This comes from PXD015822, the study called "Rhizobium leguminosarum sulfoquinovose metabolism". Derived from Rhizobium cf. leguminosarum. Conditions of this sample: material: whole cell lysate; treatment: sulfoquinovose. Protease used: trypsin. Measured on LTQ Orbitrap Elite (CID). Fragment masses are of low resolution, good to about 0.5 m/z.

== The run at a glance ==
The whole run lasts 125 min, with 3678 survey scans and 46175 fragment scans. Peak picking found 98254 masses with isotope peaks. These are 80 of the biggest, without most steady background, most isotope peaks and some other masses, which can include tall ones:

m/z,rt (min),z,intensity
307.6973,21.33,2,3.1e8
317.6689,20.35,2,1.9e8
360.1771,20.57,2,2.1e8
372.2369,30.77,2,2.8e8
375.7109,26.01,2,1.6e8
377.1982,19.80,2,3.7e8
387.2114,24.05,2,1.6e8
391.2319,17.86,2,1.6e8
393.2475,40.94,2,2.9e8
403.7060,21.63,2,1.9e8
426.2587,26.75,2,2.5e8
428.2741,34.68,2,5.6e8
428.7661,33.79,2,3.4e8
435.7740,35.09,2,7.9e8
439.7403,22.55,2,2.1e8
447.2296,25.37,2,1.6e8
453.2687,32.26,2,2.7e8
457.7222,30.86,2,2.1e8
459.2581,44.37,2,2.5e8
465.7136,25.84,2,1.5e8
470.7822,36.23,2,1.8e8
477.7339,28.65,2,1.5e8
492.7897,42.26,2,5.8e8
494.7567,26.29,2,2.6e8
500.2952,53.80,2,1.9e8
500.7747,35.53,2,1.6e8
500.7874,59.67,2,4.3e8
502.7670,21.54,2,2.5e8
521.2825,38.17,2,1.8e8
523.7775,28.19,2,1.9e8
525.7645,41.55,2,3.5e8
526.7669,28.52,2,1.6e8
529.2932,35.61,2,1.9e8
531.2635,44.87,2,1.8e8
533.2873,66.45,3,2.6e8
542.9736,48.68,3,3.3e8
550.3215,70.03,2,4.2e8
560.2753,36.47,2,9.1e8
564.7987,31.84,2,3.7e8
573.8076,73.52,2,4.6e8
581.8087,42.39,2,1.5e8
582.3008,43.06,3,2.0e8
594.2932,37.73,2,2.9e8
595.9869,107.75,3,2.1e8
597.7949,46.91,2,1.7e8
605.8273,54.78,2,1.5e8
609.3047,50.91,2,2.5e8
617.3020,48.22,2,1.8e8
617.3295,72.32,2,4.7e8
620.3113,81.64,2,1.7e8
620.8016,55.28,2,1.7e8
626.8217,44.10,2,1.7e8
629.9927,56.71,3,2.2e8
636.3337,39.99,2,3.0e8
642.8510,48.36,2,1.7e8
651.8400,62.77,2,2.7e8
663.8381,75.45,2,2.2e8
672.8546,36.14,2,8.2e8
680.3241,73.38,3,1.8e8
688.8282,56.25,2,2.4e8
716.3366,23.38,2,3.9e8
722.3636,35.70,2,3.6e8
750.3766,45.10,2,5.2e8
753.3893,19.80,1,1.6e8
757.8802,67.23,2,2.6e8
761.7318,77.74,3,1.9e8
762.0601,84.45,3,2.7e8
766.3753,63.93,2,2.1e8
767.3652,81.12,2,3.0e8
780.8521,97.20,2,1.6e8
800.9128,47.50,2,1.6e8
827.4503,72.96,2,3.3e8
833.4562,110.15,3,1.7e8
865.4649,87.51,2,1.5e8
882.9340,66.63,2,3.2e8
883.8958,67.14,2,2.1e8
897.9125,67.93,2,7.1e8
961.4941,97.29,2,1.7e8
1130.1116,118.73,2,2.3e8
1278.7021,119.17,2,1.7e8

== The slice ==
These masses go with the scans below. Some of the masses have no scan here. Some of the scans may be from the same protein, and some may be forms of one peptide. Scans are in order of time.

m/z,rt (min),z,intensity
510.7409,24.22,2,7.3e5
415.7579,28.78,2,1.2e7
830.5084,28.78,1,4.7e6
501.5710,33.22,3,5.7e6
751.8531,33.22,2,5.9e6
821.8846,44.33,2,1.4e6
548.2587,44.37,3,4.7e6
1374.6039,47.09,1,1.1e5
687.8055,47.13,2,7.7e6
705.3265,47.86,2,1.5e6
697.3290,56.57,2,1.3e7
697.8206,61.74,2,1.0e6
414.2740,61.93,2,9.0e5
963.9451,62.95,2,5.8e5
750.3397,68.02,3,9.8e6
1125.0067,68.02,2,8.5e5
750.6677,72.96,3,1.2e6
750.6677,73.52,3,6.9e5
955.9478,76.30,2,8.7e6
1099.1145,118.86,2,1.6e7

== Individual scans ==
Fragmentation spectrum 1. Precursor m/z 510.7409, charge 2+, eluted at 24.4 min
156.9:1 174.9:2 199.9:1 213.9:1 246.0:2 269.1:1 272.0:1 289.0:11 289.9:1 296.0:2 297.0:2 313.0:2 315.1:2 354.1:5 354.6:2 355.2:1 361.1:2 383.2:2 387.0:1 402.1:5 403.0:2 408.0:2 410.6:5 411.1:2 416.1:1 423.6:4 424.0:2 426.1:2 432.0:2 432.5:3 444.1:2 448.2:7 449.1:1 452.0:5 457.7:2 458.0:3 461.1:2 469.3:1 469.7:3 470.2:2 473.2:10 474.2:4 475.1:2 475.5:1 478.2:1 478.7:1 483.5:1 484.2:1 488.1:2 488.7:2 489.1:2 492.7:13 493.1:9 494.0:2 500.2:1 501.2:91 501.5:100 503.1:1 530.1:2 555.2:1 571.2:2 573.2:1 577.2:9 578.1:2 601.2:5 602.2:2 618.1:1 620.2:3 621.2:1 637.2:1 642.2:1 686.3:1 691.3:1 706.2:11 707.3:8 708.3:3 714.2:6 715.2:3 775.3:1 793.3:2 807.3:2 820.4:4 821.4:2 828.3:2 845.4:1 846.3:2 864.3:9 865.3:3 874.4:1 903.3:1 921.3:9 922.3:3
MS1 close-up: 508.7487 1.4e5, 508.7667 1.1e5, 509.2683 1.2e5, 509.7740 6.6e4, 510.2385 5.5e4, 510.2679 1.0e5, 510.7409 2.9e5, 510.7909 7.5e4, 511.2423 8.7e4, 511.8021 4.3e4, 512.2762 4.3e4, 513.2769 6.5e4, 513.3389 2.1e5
Call: VGGTEESWR (almost certain, 99%)
From: 6-phosphogluconate dehydrogenase, decarboxylating (gndA, A0A7Y2W7N8, Rhizobium laguerreae)
Explained peaks: 174.9 y1 +R, 361.1 y2 +W, 448.2 y3 +S, 577.2 y4 +E, 289.0 y4^2, 706.2 y5 +E, 807.3 y6 +T, 864.3 y7 +G, 921.3 y8 +G, 461.1 y8^2, 444.1 b5, 297.0 b4-18, 501.5 parent-18^2, 449.1 y3 iso1, 578.1 y4 iso1, 865.3 y7 iso1, 922.3 y8 iso1

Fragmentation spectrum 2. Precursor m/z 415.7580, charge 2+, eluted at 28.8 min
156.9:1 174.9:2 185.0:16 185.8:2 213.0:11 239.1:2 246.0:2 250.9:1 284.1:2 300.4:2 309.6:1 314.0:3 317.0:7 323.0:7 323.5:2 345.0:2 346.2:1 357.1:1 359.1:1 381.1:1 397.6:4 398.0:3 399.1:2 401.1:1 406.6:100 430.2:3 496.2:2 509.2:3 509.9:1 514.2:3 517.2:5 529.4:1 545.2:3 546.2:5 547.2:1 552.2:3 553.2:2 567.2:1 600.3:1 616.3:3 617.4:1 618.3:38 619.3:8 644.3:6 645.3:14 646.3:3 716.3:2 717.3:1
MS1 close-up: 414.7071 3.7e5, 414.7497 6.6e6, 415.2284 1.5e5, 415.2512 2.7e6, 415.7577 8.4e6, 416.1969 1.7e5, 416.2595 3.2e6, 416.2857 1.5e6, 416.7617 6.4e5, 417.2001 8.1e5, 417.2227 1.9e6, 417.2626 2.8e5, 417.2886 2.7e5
Call: VLTSIAAR (almost certain, 99%)
From: 6-phosphogluconate dehydrogenase, decarboxylating (gndA, A0A7Y2W7N8, Rhizobium laguerreae)
Explained peaks: 174.9 y1 +R, 317.0 y3 +AA, 430.2 y4 +I, 517.2 y5 +S, 618.3 y6 +T, 213.0 b2 +VL, 314.0 b3 +T, 514.2 b5 +SI, 496.2 b5-18, 185.0 a2, 406.6 parent-18^2, 619.3 y6 iso1

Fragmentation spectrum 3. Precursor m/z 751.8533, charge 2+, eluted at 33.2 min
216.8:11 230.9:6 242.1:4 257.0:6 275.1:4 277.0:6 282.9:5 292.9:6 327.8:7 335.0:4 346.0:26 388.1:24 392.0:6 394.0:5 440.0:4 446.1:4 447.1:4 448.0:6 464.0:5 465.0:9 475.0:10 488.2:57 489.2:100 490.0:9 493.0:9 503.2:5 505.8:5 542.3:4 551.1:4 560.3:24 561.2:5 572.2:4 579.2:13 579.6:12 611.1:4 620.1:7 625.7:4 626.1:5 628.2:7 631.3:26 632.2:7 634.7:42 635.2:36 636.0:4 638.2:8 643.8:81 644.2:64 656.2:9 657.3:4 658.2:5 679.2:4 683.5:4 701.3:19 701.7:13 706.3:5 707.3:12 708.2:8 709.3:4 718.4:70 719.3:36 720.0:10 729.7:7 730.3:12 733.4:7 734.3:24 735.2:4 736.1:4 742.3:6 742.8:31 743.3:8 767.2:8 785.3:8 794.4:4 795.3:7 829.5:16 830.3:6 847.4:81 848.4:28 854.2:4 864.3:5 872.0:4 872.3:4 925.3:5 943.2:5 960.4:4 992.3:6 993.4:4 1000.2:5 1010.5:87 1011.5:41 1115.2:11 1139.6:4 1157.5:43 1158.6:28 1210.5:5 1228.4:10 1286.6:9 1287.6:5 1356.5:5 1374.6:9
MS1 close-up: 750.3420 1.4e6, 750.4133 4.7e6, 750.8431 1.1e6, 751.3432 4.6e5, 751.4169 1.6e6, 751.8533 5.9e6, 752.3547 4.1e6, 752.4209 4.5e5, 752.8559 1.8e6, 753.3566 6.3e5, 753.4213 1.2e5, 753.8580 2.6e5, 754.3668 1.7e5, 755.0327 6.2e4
Call: TDEFYESAGDLKK (almost certain, 99%)
From: 6-phosphogluconate dehydrogenase, decarboxylating (gndA, A0A7Y2W7N8, Rhizobium laguerreae)
Explained peaks: 275.1 y2 +KK, 388.1 y3 +L, 503.2 y4 +D, 560.3 y5 +G, 631.3 y6 +A, 718.4 y7 +S, 847.4 y8 +E, 1010.5 y9 +Y, 505.8 y9^2, 1157.5 y10 +F, 579.2 y10^2, 1286.6 y11 +E, 643.8 y11^2, 346.0 b3 +TDE, 493.0 b4 +F, 656.2 b5 +Y, 785.3 b6 +E, 872.3 b7 +S, 1115.2 b10 +AGD, 1228.4 b11 +L, 1356.5 b12 +K, 542.3 y5-18, 829.5 y8-18, 992.3 y9-18, 1139.6 y10-18, 634.7 y11-18^2, 475.0 b4-18, 638.2 b5-18, 767.2 b6-18, 854.2 b7-18, 925.3 b8-18, 1210.5 b11-18, 465.0 a4, 628.2 a5, 701.3 y7-17 or y12^2, 742.8 parent-18^2, 561.2 y5 iso1, 632.2 y6 iso1, 657.3 b5 iso1, 719.3 y7 iso1, 848.4 y8 iso1, 1011.5 y9 iso1, 1158.6 y10 iso1, 1287.6 y11 iso1

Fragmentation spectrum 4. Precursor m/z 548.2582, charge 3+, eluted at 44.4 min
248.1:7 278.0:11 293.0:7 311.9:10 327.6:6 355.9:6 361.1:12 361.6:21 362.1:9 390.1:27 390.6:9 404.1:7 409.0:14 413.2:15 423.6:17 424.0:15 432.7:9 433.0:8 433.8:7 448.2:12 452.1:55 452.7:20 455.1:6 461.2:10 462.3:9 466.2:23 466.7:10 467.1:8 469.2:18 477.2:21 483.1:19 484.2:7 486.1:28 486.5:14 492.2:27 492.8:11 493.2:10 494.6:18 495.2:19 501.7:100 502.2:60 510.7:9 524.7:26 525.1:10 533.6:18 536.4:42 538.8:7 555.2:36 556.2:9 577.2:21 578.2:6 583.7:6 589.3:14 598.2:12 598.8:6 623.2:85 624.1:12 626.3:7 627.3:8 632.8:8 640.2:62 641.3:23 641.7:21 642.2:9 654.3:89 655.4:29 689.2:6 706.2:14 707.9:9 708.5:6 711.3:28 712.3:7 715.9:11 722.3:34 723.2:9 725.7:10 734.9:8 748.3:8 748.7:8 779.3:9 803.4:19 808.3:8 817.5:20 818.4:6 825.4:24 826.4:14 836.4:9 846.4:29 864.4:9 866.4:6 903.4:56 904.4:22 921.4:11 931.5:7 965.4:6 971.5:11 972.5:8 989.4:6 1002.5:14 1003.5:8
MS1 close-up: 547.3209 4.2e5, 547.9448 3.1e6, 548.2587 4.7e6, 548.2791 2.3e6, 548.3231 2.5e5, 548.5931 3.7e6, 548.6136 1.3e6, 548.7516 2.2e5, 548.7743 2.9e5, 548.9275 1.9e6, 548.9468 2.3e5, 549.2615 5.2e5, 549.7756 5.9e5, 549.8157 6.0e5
Compared with scan 1, the neutral mass is about 622.29 Da heavier. Shared peaks include scan 1's y3, y4, y5, y7, y8 and y8^2.
Call: HGPSIMVGGTEESWR (almost certain, 99%)
From: 6-phosphogluconate dehydrogenase, decarboxylating (gndA, A0A7Y2W7N8, Rhizobium laguerreae)
Explained peaks: 448.2 y3 +SWR, 577.2 y4 +E, 706.2 y5 +E, 864.4 y7 +GT, 432.7 y7^2, 921.4 y8 +G, 461.2 y8^2, 510.7 y9^2 +V, 492.2 b5, 623.2 b6 +M, 722.3 b7 +V, 779.3 b8 +G, 390.1 b8^2, 836.4 b9 +G, 469.2 b10^2 +T, 598.2 b12^2 +EE, 641.7 b13^2 +S, 734.9 b14^2 +W, 689.2 y5-17, 361.1 y2 or b4-18, 632.8 y11^2 or b13-18^2, 578.2 y4 iso1, 624.1 b6 iso1, 723.2 b7 iso1

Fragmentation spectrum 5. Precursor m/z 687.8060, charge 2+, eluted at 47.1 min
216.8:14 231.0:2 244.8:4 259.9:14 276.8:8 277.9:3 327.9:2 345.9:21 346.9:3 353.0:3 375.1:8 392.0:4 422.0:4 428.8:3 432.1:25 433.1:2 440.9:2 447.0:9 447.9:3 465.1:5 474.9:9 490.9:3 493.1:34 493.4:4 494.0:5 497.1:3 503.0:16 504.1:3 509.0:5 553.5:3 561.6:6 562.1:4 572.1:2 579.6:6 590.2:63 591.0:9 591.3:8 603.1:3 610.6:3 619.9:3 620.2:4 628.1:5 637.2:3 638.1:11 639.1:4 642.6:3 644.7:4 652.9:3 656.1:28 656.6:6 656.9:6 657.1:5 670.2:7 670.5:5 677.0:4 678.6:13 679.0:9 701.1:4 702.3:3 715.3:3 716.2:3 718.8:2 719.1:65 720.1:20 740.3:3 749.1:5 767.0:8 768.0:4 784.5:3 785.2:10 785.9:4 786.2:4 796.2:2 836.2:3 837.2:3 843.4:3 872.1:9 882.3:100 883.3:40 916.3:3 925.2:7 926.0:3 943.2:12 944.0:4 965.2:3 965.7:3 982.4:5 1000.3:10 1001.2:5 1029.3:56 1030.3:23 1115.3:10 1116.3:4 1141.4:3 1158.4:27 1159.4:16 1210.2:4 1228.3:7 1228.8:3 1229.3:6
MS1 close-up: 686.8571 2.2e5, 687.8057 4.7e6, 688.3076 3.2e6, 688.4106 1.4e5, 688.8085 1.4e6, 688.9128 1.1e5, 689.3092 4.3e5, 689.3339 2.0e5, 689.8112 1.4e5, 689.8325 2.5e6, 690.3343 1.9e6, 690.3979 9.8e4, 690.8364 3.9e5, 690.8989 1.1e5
Compared with scan 3, this peptide measures about 128.09 Da lighter. Shared peaks include that scan's b3, b4, b5, b6, b7, b10 and b11. Moved by the same mass: scan 3's y3 to 259.9 (y2 here), y4 to 375.1 (y3 here), y5 to 432.1 (y4 here), y6 to 503.0 (y5 here), y7 to 590.2 (y6 here).
Call: TDEFYESAGDLK (almost certain, 99%)
From: 6-phosphogluconate dehydrogenase, decarboxylating (gndA, A0A7Y2W7N8, Rhizobium laguerreae)
Explained peaks: 259.9 y2 +LK, 375.1 y3 +D, 432.1 y4 +G, 503.0 y5 +A, 590.2 y6 +S, 719.1 y7 +E, 882.3 y8 +Y, 1029.3 y9 +F, 1158.4 y10 +E, 216.8 b2 +TD, 345.9 b3 +E, 493.1 b4 +F, 656.1 b5 +Y, 785.2 b6 +E, 872.1 b7 +S, 943.2 b8 +A, 1000.3 b9 +G, 1115.3 b10 +D, 1228.3 b11 +L, 572.1 y6-18, 701.1 y7-18, 1141.4 y10-17, 327.9 b3-18, 474.9 b4-18, 638.1 b5-18, 767.0 b6-18, 925.2 b8-18, 1210.2 b11-18, 465.1 a4, 678.6 parent-18^2, 433.1 y4 iso1, 504.1 y5 iso1, 591.0 y6 iso1, 720.1 y7 iso1, 768.0 b6-18 iso1, 883.3 y8 iso1, 926.0 b8-18 iso1, 944.0 b8 iso1, 1001.2 b9 iso1, 1030.3 y9 iso1, 1116.3 b10 iso1, 1159.4 y10 iso1

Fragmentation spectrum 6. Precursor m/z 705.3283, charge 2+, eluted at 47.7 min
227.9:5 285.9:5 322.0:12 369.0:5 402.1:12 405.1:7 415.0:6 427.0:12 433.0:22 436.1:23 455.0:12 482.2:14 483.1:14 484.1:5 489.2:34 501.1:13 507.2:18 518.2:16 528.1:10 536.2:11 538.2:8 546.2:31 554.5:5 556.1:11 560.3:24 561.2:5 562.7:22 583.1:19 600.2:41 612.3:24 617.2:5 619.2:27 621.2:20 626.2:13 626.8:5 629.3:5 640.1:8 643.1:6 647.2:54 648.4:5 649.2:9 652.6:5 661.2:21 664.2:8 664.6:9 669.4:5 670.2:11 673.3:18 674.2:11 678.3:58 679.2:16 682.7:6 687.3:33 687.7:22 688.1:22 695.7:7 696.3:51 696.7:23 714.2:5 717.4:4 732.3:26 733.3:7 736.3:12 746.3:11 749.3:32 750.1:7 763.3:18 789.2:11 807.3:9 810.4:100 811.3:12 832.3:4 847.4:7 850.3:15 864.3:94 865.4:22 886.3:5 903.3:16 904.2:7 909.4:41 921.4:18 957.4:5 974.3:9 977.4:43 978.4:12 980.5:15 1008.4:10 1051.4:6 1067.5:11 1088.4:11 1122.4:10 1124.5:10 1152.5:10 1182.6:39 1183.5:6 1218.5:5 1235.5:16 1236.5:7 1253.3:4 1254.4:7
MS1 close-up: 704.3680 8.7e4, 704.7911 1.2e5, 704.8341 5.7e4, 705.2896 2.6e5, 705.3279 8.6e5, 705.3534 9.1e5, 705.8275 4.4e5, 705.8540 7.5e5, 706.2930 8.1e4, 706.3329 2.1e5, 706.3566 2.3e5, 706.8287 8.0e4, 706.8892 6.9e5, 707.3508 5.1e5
Call: GDIM(ox)IDAGNANFR (almost certain, 99%)
From: 6-phosphogluconate dehydrogenase, decarboxylating (gndA, A0A7Y2W7N8, Rhizobium laguerreae)
Explained peaks: 322.0 y2 +FR, 436.1 y3 +N, 507.2 y4 +A, 621.2 y5 +N, 678.3 y6 +G, 749.3 y7 +A, 864.3 y8 +D, 977.4 y9 +I, 1124.5 y10 +M(ox), 562.7 y10^2, 619.2 y11^2 +I, 285.9 b3 +GDI, 433.0 b4 +M(ox), 546.2 b5 +I, 661.2 b6 +D, 732.3 b7 +A, 789.2 b8 +G, 903.3 b9 +N, 974.3 b10 +A, 1088.4 b11 +N, 1235.5 b12 +F, 847.4 y8-17, 415.0 b4-18, 528.1 b5-18, 643.1 b6-18, 714.2 b7-18, 886.3 b9-17, 957.4 b10-17, 1218.5 b12-17, 405.1 a4, 518.2 a5, 489.2 y4-18 or y9^2, 696.3 parent-18^2, 679.2 y6 iso1, 733.3 b7 iso1, 865.4 y8 iso1, 904.2 b9 iso1, 978.4 y9 iso1, 1236.5 b12 iso1

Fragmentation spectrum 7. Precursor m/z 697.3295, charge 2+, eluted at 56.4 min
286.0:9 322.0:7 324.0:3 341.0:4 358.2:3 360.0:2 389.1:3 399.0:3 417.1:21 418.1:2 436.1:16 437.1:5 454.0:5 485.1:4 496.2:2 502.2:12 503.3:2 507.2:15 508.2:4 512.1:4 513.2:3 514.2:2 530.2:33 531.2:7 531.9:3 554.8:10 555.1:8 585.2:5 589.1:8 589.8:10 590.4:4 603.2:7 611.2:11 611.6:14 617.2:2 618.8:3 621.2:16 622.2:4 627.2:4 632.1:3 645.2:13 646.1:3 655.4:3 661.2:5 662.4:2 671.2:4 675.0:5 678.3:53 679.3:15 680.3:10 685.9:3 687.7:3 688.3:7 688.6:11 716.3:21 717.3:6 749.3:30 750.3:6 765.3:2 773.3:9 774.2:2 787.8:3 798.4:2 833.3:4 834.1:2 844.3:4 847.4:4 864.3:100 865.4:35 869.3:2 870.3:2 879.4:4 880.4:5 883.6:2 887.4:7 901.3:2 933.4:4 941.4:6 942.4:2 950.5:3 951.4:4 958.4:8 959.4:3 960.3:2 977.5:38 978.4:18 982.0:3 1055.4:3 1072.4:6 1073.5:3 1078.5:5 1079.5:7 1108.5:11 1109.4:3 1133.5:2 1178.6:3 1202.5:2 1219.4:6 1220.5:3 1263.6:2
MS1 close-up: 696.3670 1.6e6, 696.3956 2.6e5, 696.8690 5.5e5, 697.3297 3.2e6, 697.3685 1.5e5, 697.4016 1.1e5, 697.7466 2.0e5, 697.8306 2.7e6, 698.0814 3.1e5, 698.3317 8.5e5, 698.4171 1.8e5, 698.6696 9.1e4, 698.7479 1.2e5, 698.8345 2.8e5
Relative to scan 6, the neutral mass is about 16.00 Da lighter. The peaks in common include scan 6's y2, y3, y4, y5, y6, y7, y8 and y9. Moved by the same mass: scan 6's b4 to 417.1, b5 to 530.2, b6 to 645.2, b7 to 716.3, b8 to 773.3.
Call: GDIMIDAGNANFR (almost certain, 99%)
From: 6-phosphogluconate dehydrogenase, decarboxylating (gndA, A0A7Y2W7N8, Rhizobium laguerreae)
Explained peaks: 322.0 y2 +FR, 436.1 y3 +N, 507.2 y4 +A, 621.2 y5 +N, 678.3 y6 +G, 749.3 y7 +A, 864.3 y8 +D, 977.5 y9 +I, 1108.5 y10 +M, 554.8 y10^2, 611.6 y11^2 +I, 286.0 b3 +GDI, 417.1 b4 +M, 530.2 b5 +I, 645.2 b6 +D, 716.3 b7 +A, 773.3 b8 +G, 887.4 b9 +N, 958.4 b10 +A, 1072.4 b11 +N, 1219.4 b12 +F, 661.2 y6-17, 399.0 b4-18, 512.1 b5-18, 627.2 b6-18, 869.3 b9-18, 870.3 b9-17, 941.4 b10-17, 1055.4 b11-17, 1202.5 b12-17, 389.1 a4, 502.2 a5, 617.2 a6, 437.1 y3 iso1, 508.2 y4 iso1, 531.2 b5 iso1, 622.2 y5 iso1, 646.1 b6 iso1, 679.3 y6 iso1, 717.3 b7 iso1, 750.3 y7 iso1, 774.2 b8 iso1, 865.4 y8 iso1, 942.4 b10-17 iso1, 978.4 y9 iso1, 1073.5 b11 iso1, 1109.4 y10 iso1, 1220.5 b12 iso1

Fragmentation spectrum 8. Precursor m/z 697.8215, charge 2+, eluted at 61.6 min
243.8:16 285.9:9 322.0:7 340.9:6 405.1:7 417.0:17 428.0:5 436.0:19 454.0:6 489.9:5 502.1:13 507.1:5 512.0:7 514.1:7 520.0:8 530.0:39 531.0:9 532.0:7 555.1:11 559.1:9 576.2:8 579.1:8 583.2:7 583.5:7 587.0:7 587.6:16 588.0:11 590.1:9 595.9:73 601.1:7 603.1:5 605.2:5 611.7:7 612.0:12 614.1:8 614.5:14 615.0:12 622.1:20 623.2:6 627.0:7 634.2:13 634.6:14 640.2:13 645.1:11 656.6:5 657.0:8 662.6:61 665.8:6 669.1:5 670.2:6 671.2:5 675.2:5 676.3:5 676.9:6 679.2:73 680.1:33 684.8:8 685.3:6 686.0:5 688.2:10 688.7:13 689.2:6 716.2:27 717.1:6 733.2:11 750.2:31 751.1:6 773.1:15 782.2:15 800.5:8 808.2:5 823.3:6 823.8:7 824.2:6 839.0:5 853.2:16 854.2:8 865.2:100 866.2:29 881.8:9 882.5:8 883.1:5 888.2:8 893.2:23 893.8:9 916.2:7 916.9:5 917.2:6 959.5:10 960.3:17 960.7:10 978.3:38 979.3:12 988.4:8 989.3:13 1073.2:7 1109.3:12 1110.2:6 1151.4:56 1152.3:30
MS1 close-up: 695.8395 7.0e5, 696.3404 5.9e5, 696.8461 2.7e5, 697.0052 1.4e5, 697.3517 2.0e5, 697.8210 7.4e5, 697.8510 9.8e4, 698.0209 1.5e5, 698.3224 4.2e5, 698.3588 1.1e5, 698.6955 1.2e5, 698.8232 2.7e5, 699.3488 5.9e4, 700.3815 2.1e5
Compared with scan 7, the neutral mass is about 0.98 Da heavier. The peaks in common include that scan's b6, b7, b8, y2, y3, y4, y10^2 and y11^2.
Call: GDIMIDAGN(deam)ANFR (almost certain, 98%)
From: 6-phosphogluconate dehydrogenase, decarboxylating (gndA, A0A7Y2W7N8, Rhizobium laguerreae)
Explained peaks: 322.0 y2 +FR, 436.0 y3 +N, 507.1 y4 +A, 622.1 y5 +N(deam), 679.2 y6 +G, 750.2 y7 +A, 865.2 y8 +D, 978.3 y9 +I, 1109.3 y10 +M, 555.1 y10^2, 611.7 y11^2 +I, 285.9 b3 +GDI, 417.0 b4 +M, 530.0 b5 +I, 645.1 b6 +D, 716.2 b7 +A, 773.1 b8 +G, 888.2 b9 +N(deam), 1073.2 b11 +AN, 605.2 y5-17, 733.2 y7-17, 960.3 y9-18, 502.1 a5, 688.7 parent-18^2, 531.0 b5 iso1, 623.2 y5 iso1, 680.1 y6 iso1, 717.1 b7 iso1, 751.1 y7 iso1, 866.2 y8 iso1, 979.3 y9 iso1, 1110.2 y10 iso1

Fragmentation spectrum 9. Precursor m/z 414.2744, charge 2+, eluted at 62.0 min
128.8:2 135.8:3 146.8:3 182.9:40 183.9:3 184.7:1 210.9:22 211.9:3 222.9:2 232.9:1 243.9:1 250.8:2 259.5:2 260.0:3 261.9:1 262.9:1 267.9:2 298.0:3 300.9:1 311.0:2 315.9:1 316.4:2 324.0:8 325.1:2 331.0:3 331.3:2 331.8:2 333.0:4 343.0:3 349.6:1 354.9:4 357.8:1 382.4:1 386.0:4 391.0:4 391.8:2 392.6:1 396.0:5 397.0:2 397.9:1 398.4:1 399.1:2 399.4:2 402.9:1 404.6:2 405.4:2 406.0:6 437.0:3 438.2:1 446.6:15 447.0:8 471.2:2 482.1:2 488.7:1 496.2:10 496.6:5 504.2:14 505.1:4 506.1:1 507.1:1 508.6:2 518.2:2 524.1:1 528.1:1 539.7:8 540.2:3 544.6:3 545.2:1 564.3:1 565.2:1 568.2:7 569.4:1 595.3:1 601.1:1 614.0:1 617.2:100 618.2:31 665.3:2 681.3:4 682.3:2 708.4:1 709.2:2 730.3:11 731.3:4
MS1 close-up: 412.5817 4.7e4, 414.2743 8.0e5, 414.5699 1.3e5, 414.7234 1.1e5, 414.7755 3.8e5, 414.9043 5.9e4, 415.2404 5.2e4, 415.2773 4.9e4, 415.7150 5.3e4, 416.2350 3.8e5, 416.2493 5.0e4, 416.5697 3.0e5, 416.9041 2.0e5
Call: PIIIMIK (almost certain, 98%)
From: 6-phosphogluconate dehydrogenase, decarboxylating (gndA, A0A7Y2W7N8, Rhizobium laguerreae)
Explained peaks: 146.8 y1 +K, 260.0 y2 +I, 391.0 y3 +M, 504.2 y4 +I, 617.2 y5 +I, 730.3 y6 +I, 210.9 b2 +PI, 324.0 b3 +I, 437.0 b4 +I, 568.2 b5 +M, 681.3 b6 +I, 182.9 a2, 540.2 a5, 438.2 b4 iso1, 505.1 y4 iso1, 569.4 b5 iso1, 618.2 y5 iso1, 682.3 b6 iso1, 731.3 y6 iso1

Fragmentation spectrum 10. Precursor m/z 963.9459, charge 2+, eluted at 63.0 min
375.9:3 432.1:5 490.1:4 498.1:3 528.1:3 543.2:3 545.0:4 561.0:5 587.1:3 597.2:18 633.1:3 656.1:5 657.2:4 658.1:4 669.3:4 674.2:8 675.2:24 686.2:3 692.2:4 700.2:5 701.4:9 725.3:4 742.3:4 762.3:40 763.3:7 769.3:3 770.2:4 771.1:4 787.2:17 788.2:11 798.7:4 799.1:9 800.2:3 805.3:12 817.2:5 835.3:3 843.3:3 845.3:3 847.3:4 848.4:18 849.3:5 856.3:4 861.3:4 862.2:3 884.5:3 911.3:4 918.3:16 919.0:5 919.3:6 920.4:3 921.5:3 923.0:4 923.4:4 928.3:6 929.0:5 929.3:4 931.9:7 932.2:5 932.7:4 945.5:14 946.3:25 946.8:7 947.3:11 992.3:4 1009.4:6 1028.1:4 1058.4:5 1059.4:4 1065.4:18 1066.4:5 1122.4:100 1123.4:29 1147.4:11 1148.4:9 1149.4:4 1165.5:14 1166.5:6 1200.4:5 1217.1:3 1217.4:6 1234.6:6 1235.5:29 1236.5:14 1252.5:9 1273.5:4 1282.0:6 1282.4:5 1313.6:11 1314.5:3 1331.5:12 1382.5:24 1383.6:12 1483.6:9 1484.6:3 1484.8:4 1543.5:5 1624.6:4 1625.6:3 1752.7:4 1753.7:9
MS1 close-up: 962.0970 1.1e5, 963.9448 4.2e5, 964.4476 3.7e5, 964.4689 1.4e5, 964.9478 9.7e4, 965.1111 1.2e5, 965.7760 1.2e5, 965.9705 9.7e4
Call: NTDLTFIGM(ox)GVSGGEEGAR (almost certain, 99%)
From: 6-phosphogluconate dehydrogenase, decarboxylating (gndA, A0A7Y2W7N8, Rhizobium laguerreae)
Explained peaks: 432.1 y4, 762.3 y8, 861.3 y9 +V, 918.3 y10 +G, 1065.4 y11 +M(ox), 1122.4 y12 +G, 1235.5 y13 +I, 1382.5 y14 +F, 1483.6 y15 +T, 742.3 y15^2, 799.1 y16^2 +L, 856.3 y17^2 +D, 692.2 b6, 805.3 b7 +I, 1009.4 b9 +GM(ox), 1066.4 b10 +G, 1165.5 b11 +V, 1252.5 b12 +S, 1624.6 b16, 1752.7 b18 +GA, 543.2 y5-18, 658.1 y7-17, 843.3 y9-18, 1217.4 y13-18, 528.1 b5-17, 674.2 b6-18, 787.2 b7-18, 845.3 b8-17, 992.3 b9-17, 1147.4 b11-18, 1234.6 b12-18, 675.2 y7 or b6-17, 763.3 y8 iso1, 862.2 y9 iso1, 1123.4 y12 iso1, 1166.5 b11 iso1, 1236.5 y13 iso1, 1383.6 y14 iso1, 1484.6 y15 iso1, 1625.6 b16 iso1

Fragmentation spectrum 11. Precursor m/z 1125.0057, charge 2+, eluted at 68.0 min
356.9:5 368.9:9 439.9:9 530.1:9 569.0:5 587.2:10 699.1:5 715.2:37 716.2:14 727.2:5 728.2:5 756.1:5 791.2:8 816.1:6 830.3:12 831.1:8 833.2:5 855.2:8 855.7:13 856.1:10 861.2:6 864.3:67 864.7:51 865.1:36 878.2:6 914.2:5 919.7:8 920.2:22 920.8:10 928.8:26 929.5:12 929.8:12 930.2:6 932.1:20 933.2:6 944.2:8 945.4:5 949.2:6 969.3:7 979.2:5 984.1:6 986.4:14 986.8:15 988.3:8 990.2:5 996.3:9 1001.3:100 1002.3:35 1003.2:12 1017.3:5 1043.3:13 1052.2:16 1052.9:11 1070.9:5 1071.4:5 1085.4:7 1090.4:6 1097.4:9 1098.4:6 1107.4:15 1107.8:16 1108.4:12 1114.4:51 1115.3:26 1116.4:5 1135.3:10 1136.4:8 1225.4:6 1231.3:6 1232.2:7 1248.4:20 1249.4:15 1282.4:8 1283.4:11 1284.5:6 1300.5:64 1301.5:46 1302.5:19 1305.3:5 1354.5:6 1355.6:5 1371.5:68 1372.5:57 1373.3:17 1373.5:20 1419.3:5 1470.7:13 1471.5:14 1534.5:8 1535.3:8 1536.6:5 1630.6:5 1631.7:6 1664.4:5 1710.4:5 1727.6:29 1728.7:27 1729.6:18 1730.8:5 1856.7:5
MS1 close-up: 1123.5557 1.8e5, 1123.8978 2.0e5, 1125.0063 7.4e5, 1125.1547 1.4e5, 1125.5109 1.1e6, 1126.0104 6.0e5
Call: YNDEPC(cam)VAWLGNDGAGHFVK (almost certain, 99%)
From: 6-phosphogluconate dehydrogenase, decarboxylating (gndA, A0A7Y2W7N8, Rhizobium laguerreae)
Explained peaks: 530.1 y4, 587.2 y5 +G, 715.2 y7 +GA, 830.3 y8 +D, 944.2 y9 +N, 1001.3 y10 +G, 1114.4 y11 +L, 1300.5 y12 +W, 1371.5 y13 +A, 1470.7 y14 +V, 1630.6 y15 +C(cam), 1727.6 y16 +P, 864.3 y16^2, 986.8 y18^2 +DE, 878.2 b7, 949.2 b8 +A, 1135.3 b9 +W, 1248.4 b10 +L, 1305.3 b11 +G, 1534.5 b13 +ND, 1097.4 y11-17, 1283.4 y12-17, 1354.5 y13-17, 861.2 b7-17, 932.1 b8-17, 1231.3 b10-17, 1107.4 a9, 928.8 y17^2 or b17^2, 716.2 y7 iso1, 831.1 y8 iso1, 933.2 b8-17 iso1, 945.4 y9 iso1, 1002.3 y10 iso1, 1098.4 y11-17 iso1, 1115.3 y11 iso1, 1136.4 b9 iso1, 1249.4 b10 iso1, 1284.5 y12-17 iso1, 1301.5 y12 iso1, 1355.6 y13-17 iso1, 1372.5 y13 iso1, 1535.3 b13 iso1, 1631.7 y15 iso1, 1728.7 y16 iso1

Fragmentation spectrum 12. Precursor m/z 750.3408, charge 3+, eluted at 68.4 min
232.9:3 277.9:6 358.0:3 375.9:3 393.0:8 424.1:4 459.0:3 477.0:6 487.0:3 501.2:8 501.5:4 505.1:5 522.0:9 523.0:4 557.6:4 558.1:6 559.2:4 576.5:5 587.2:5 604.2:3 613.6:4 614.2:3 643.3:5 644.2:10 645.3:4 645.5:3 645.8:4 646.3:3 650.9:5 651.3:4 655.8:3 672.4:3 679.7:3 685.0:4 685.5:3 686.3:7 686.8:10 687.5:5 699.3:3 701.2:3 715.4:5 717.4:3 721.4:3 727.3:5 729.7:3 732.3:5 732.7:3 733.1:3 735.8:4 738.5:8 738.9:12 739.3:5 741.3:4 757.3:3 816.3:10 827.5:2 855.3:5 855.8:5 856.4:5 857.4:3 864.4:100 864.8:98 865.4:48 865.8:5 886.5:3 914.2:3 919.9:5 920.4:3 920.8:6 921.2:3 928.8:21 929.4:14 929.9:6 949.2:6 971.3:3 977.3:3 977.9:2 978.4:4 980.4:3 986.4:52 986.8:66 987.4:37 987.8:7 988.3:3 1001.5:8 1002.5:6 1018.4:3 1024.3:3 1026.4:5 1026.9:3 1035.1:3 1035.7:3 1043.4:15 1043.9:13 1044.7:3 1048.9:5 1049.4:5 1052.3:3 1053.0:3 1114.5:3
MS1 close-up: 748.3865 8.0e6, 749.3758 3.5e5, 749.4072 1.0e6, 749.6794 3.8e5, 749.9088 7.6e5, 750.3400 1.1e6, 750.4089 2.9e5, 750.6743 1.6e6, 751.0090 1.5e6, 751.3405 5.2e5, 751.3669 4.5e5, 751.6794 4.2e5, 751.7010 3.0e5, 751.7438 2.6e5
The same neutral mass as scan 11, in a different charge state and at about the same time. The peaks in common include scan 11's b8, y5, y7, y10, y11, y16^2 and y18^2.
Call: YNDEPC(cam)VAWLGNDGAGHFVK (almost certain, 99%)
From: 6-phosphogluconate dehydrogenase, decarboxylating (gndA, A0A7Y2W7N8, Rhizobium laguerreae)
Explained peaks: 587.2 y5, 715.4 y7 +GA, 1001.5 y10 +GND, 501.2 y10^2, 1114.5 y11 +L, 686.8 y13^2 +AW, 816.3 y15^2 +C(cam)V, 864.4 y16^2 +P, 986.8 y18^2 +DE, 1043.4 y19^2 +N, 277.9 b2 +YN, 522.0 b4 +DE, 949.2 b8, 644.2 b11-18^2, 928.8 b17^2 or y17^2, 523.0 b4 iso1

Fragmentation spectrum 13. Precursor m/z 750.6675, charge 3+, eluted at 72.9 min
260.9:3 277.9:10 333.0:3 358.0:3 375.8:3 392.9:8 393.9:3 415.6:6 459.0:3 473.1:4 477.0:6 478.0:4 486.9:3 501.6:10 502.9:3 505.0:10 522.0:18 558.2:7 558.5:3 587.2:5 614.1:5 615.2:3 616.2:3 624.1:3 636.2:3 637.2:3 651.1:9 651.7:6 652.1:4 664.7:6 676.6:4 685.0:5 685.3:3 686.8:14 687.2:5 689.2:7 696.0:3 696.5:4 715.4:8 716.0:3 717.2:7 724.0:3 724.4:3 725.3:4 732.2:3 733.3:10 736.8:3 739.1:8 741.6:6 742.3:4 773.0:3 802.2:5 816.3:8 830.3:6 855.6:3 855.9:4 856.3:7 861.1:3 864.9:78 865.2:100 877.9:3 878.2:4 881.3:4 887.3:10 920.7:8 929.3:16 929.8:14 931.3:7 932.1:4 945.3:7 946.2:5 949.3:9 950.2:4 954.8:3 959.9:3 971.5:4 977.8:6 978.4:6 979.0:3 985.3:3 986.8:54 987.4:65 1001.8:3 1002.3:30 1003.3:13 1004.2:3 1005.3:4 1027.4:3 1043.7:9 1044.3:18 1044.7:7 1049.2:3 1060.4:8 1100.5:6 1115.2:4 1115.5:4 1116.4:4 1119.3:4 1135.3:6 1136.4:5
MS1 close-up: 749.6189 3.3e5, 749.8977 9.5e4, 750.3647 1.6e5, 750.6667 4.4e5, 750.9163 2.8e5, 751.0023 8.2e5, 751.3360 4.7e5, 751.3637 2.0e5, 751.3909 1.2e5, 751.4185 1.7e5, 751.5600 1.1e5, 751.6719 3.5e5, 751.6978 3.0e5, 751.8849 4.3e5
Against scan 12, this peptide measures about 0.98 Da heavier. The peaks in common include scan 12's b2, b4, b8, y5, y7, y10^2, y13^2 and y15^2.
Call: YNDEPC(cam)VAWLGN(deam)DGAGHFVK (almost certain, 98%)
From: 6-phosphogluconate dehydrogenase, decarboxylating (gndA, A0A7Y2W7N8, Rhizobium laguerreae)
Explained peaks: 587.2 y5, 715.4 y7 +GA, 830.3 y8 +D, 945.3 y9 +N(deam), 1002.3 y10 +G, 501.6 y10^2, 1115.5 y11 +L, 651.1 y12^2 +W, 686.8 y13^2 +A, 816.3 y15^2 +C(cam)V, 865.2 y16^2 +P, 987.4 y18^2 +DE, 1044.3 y19^2 +N, 277.9 b2 +YN, 522.0 b4 +DE, 878.2 b7 +PC(cam)V, 949.3 b8 +A, 1135.3 b9 +W, 505.0 b4-17, 929.3 b17^2 or y17^2, 946.2 y9 iso1, 950.2 b8 iso1, 1003.3 y10 iso1, 1136.4 b9 iso1

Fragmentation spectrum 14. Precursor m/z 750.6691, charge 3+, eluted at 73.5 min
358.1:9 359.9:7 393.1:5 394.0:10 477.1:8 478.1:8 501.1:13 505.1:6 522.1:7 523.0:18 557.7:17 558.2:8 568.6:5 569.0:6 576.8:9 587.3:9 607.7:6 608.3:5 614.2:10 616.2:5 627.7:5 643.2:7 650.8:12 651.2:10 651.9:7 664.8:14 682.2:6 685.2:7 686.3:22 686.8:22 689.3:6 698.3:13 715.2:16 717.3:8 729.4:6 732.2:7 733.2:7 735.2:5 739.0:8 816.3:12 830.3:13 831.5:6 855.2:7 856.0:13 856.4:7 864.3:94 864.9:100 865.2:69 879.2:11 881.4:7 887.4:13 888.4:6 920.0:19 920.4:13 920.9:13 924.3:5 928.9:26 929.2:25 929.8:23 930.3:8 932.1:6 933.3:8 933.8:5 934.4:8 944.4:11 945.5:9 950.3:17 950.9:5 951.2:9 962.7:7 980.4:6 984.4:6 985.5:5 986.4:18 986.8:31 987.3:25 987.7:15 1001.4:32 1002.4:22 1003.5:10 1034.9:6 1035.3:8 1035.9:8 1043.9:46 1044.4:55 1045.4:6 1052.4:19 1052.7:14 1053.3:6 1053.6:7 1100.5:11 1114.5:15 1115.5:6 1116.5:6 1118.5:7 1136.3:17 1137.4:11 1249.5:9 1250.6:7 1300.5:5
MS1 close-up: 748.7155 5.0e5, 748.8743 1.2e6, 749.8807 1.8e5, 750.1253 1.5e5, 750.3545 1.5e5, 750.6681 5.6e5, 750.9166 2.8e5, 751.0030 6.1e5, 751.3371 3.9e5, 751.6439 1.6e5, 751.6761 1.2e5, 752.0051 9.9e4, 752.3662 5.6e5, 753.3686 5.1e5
Same precursor as scan 13. A modification may sit on another residue here, which would move the fragments between the two sites. Recurring here: that scan's y5, y7, y8, y10^2, y12^2, y15^2, y16^2 and y19^2.
Call: YN(deam)DEPC(cam)VAWLGNDGAGHFVK (almost certain, 98%)
From: 6-phosphogluconate dehydrogenase, decarboxylating (gndA, A0A7Y2W7N8, Rhizobium laguerreae)
Explained peaks: 393.1 y3 +FVK, 587.3 y5 +GH, 715.2 y7 +GA, 358.1 y7^2, 830.3 y8 +D, 944.4 y9 +N, 1001.4 y10 +G, 501.1 y10^2, 1114.5 y11 +L, 557.7 y11^2, 1300.5 y12 +W, 650.8 y12^2, 686.3 y13^2 +A, 816.3 y15^2 +C(cam)V, 864.9 y16^2 +P, 576.8 y16^3, 928.9 y17^2 +E, 986.8 y18^2 +D, 1044.4 y19^2 +N(deam), 394.0 b3 +YN(deam)D, 523.0 b4 +E, 879.2 b7 +PC(cam)V, 950.3 b8 +A, 1136.3 b9 +W, 1249.5 b10 +L, 1052.4 b19^2, 698.3 y7-17, 984.4 y10-17, 505.1 b4-18, 616.2 b10-18^2, 831.5 y8 iso1, 1002.4 y10 iso1, 1115.5 y11 iso1, 1137.4 b9 iso1, 1250.6 b10 iso1

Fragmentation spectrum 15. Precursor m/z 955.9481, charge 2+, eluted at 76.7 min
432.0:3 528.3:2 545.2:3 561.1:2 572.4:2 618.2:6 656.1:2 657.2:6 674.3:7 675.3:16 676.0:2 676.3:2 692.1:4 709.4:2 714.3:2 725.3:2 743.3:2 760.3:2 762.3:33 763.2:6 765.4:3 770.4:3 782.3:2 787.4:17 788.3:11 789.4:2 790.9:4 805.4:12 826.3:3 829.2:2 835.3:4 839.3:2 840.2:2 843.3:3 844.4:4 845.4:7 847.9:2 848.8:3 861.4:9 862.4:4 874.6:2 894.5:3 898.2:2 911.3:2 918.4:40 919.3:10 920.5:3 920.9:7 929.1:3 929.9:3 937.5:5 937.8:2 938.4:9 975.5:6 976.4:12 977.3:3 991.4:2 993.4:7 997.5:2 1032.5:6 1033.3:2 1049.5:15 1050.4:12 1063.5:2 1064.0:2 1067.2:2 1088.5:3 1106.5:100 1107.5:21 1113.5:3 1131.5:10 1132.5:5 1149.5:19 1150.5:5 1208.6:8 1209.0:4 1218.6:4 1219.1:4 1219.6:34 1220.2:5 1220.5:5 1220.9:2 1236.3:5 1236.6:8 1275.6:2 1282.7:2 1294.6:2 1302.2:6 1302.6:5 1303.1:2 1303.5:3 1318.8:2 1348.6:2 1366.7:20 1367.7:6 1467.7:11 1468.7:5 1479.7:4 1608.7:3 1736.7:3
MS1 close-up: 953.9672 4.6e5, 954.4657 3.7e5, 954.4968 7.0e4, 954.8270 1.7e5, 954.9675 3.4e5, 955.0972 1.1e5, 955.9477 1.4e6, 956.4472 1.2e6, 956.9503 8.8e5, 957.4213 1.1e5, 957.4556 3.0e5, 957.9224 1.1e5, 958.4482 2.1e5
Against scan 10, the neutral mass is about 16.00 Da lighter. Recurring here: that scan's b7, y8, y9 and y10. Shifted by that mass: that scan's b9 to 993.4, b11 to 1149.5, b12 to 1236.6, b16 to 1608.7, b18 to 1736.7.
Call: NTDLTFIGMGVSGGEEGAR (almost certain, 99%)
From: 6-phosphogluconate dehydrogenase, decarboxylating (gndA, A0A7Y2W7N8, Rhizobium laguerreae)
Explained peaks: 618.2 y6, 762.3 y8 +SG, 861.4 y9 +V, 918.4 y10 +G, 1049.5 y11 +M, 1106.5 y12 +G, 1219.6 y13 +I, 1366.7 y14 +F, 1467.7 y15 +T, 790.9 y16^2 +L, 545.2 b5, 805.4 b7 +FI, 993.4 b9 +GM, 1149.5 b11 +GV, 1236.6 b12 +S, 1479.7 b15 +GGE, 1608.7 b16 +E, 1736.7 b18 +GA, 843.3 y9-18, 1088.5 y12-18, 1348.6 y14-18, 528.3 b5-17, 674.3 b6-18, 787.4 b7-18, 845.4 b8-17, 975.5 b9-18, 976.4 b9-17, 1131.5 b11-18, 1218.6 b12-18, 1275.6 b13-18, 1208.6 a12, 675.3 y7 or b6-17, 763.2 y8 iso1, 919.3 y10 iso1, 977.3 b9-17 iso1, 1107.5 y12 iso1, 1150.5 b11 iso1, 1367.7 y14 iso1, 1468.7 y15 iso1

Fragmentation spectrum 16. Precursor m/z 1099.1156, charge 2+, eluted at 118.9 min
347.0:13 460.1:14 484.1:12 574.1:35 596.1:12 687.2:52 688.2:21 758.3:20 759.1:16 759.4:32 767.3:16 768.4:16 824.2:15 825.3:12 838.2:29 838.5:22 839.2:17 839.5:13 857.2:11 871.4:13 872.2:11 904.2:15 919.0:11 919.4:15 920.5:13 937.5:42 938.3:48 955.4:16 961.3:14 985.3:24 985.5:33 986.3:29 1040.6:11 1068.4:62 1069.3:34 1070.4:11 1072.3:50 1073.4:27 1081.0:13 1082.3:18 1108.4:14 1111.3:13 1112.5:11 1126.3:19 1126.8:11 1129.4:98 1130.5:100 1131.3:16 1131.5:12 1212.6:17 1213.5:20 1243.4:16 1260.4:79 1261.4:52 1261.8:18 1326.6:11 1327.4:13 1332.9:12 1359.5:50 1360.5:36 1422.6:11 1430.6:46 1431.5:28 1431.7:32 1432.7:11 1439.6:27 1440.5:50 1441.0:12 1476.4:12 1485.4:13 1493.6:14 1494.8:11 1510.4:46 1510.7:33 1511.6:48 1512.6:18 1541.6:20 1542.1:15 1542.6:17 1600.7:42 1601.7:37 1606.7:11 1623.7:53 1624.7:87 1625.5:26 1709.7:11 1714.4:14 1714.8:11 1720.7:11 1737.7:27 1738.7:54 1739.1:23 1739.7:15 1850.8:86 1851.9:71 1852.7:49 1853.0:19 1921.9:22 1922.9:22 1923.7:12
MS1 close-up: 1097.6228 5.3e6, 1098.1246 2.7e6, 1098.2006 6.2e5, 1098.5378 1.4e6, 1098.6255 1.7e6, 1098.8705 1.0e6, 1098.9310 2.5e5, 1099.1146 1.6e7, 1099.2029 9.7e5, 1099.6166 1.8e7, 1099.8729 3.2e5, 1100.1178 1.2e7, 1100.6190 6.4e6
Call: AEIGLIGLAVMGSNLALNIAEK (almost certain, 99%)
From: 6-phosphogluconate dehydrogenase, decarboxylating (gndA, A0A7Y2W7N8, Rhizobium laguerreae)
Explained peaks: 347.0 y3 +AEK, 460.1 y4 +I, 574.1 y5 +N, 687.2 y6 +L, 758.3 y7 +A, 871.4 y8 +L, 985.5 y9 +N, 1072.3 y10 +S, 1129.4 y11 +G, 1260.4 y12 +M, 1359.5 y13 +V, 1430.6 y14 +A, 1600.7 y16 +GL, 857.2 y17^2 +I, 484.1 b5, 767.3 b8 +IGL, 838.2 b9 +A, 937.5 b10 +V, 1068.4 b11 +M, 1212.6 b13 +GS, 1326.6 b14 +N, 1439.6 b15 +L, 1510.7 b16 +A, 1623.7 b17 +L, 1737.7 b18 +N, 1850.8 b19 +I, 1921.9 b20 +A, 919.4 b10-18, 1422.6 b15-17, 1493.6 b16-17, 1606.7 b17-17, 1720.7 b18-17, 1709.7 a18, 688.2 y6 iso1, 1069.3 b11 iso1, 1073.4 y10 iso1, 1261.4 y12 iso1, 1360.5 y13 iso1, 1431.5 y14 iso1, 1601.7 y16 iso1, 1851.9 b19 iso1, 1922.9 b20 iso1

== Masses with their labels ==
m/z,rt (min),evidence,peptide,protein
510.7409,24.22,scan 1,VGGTEESWR,gndA
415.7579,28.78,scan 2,VLTSIAAR,gndA
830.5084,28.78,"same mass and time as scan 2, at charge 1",VLTSIAAR,gndA
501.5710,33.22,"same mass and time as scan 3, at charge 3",TDEFYESAGDLKK,gndA
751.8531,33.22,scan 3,TDEFYESAGDLKK,gndA
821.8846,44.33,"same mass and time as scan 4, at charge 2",HGPSIMVGGTEESWR,gndA
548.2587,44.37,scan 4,HGPSIMVGGTEESWR,gndA
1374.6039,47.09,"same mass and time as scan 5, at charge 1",TDEFYESAGDLK,gndA
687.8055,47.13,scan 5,TDEFYESAGDLK,gndA
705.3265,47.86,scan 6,GDIM(ox)IDAGNANFR,gndA
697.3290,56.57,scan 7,GDIMIDAGNANFR,gndA
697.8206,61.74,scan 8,GDIMIDAGN(deam)ANFR,gndA
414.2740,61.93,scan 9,PIIIMIK,gndA
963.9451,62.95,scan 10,NTDLTFIGM(ox)GVSGGEEGAR,gndA
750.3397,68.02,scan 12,YNDEPC(cam)VAWLGNDGAGHFVK,gndA
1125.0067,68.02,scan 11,YNDEPC(cam)VAWLGNDGAGHFVK,gndA
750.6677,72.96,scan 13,YNDEPC(cam)VAWLGN(deam)DGAGHFVK,gndA
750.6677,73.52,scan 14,YN(deam)DEPC(cam)VAWLGNDGAGHFVK,gndA
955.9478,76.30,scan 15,NTDLTFIGMGVSGGEEGAR,gndA
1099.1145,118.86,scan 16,AEIGLIGLAVMGSNLALNIAEK,gndA

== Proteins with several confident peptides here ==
- Scans 1, 2, 3, 4, 5, 6, 7, 8, 9, 10, 11, 12, 13, 14, 15 and 16: 10 peptides of 6-phosphogluconate dehydrogenase, decarboxylating (gndA, A0A7Y2W7N8, Rhizobium laguerreae). These scans cover residues 4-25, 39-51, 71-77, 96-108, 119-152 and 157-184 of its 476 residues.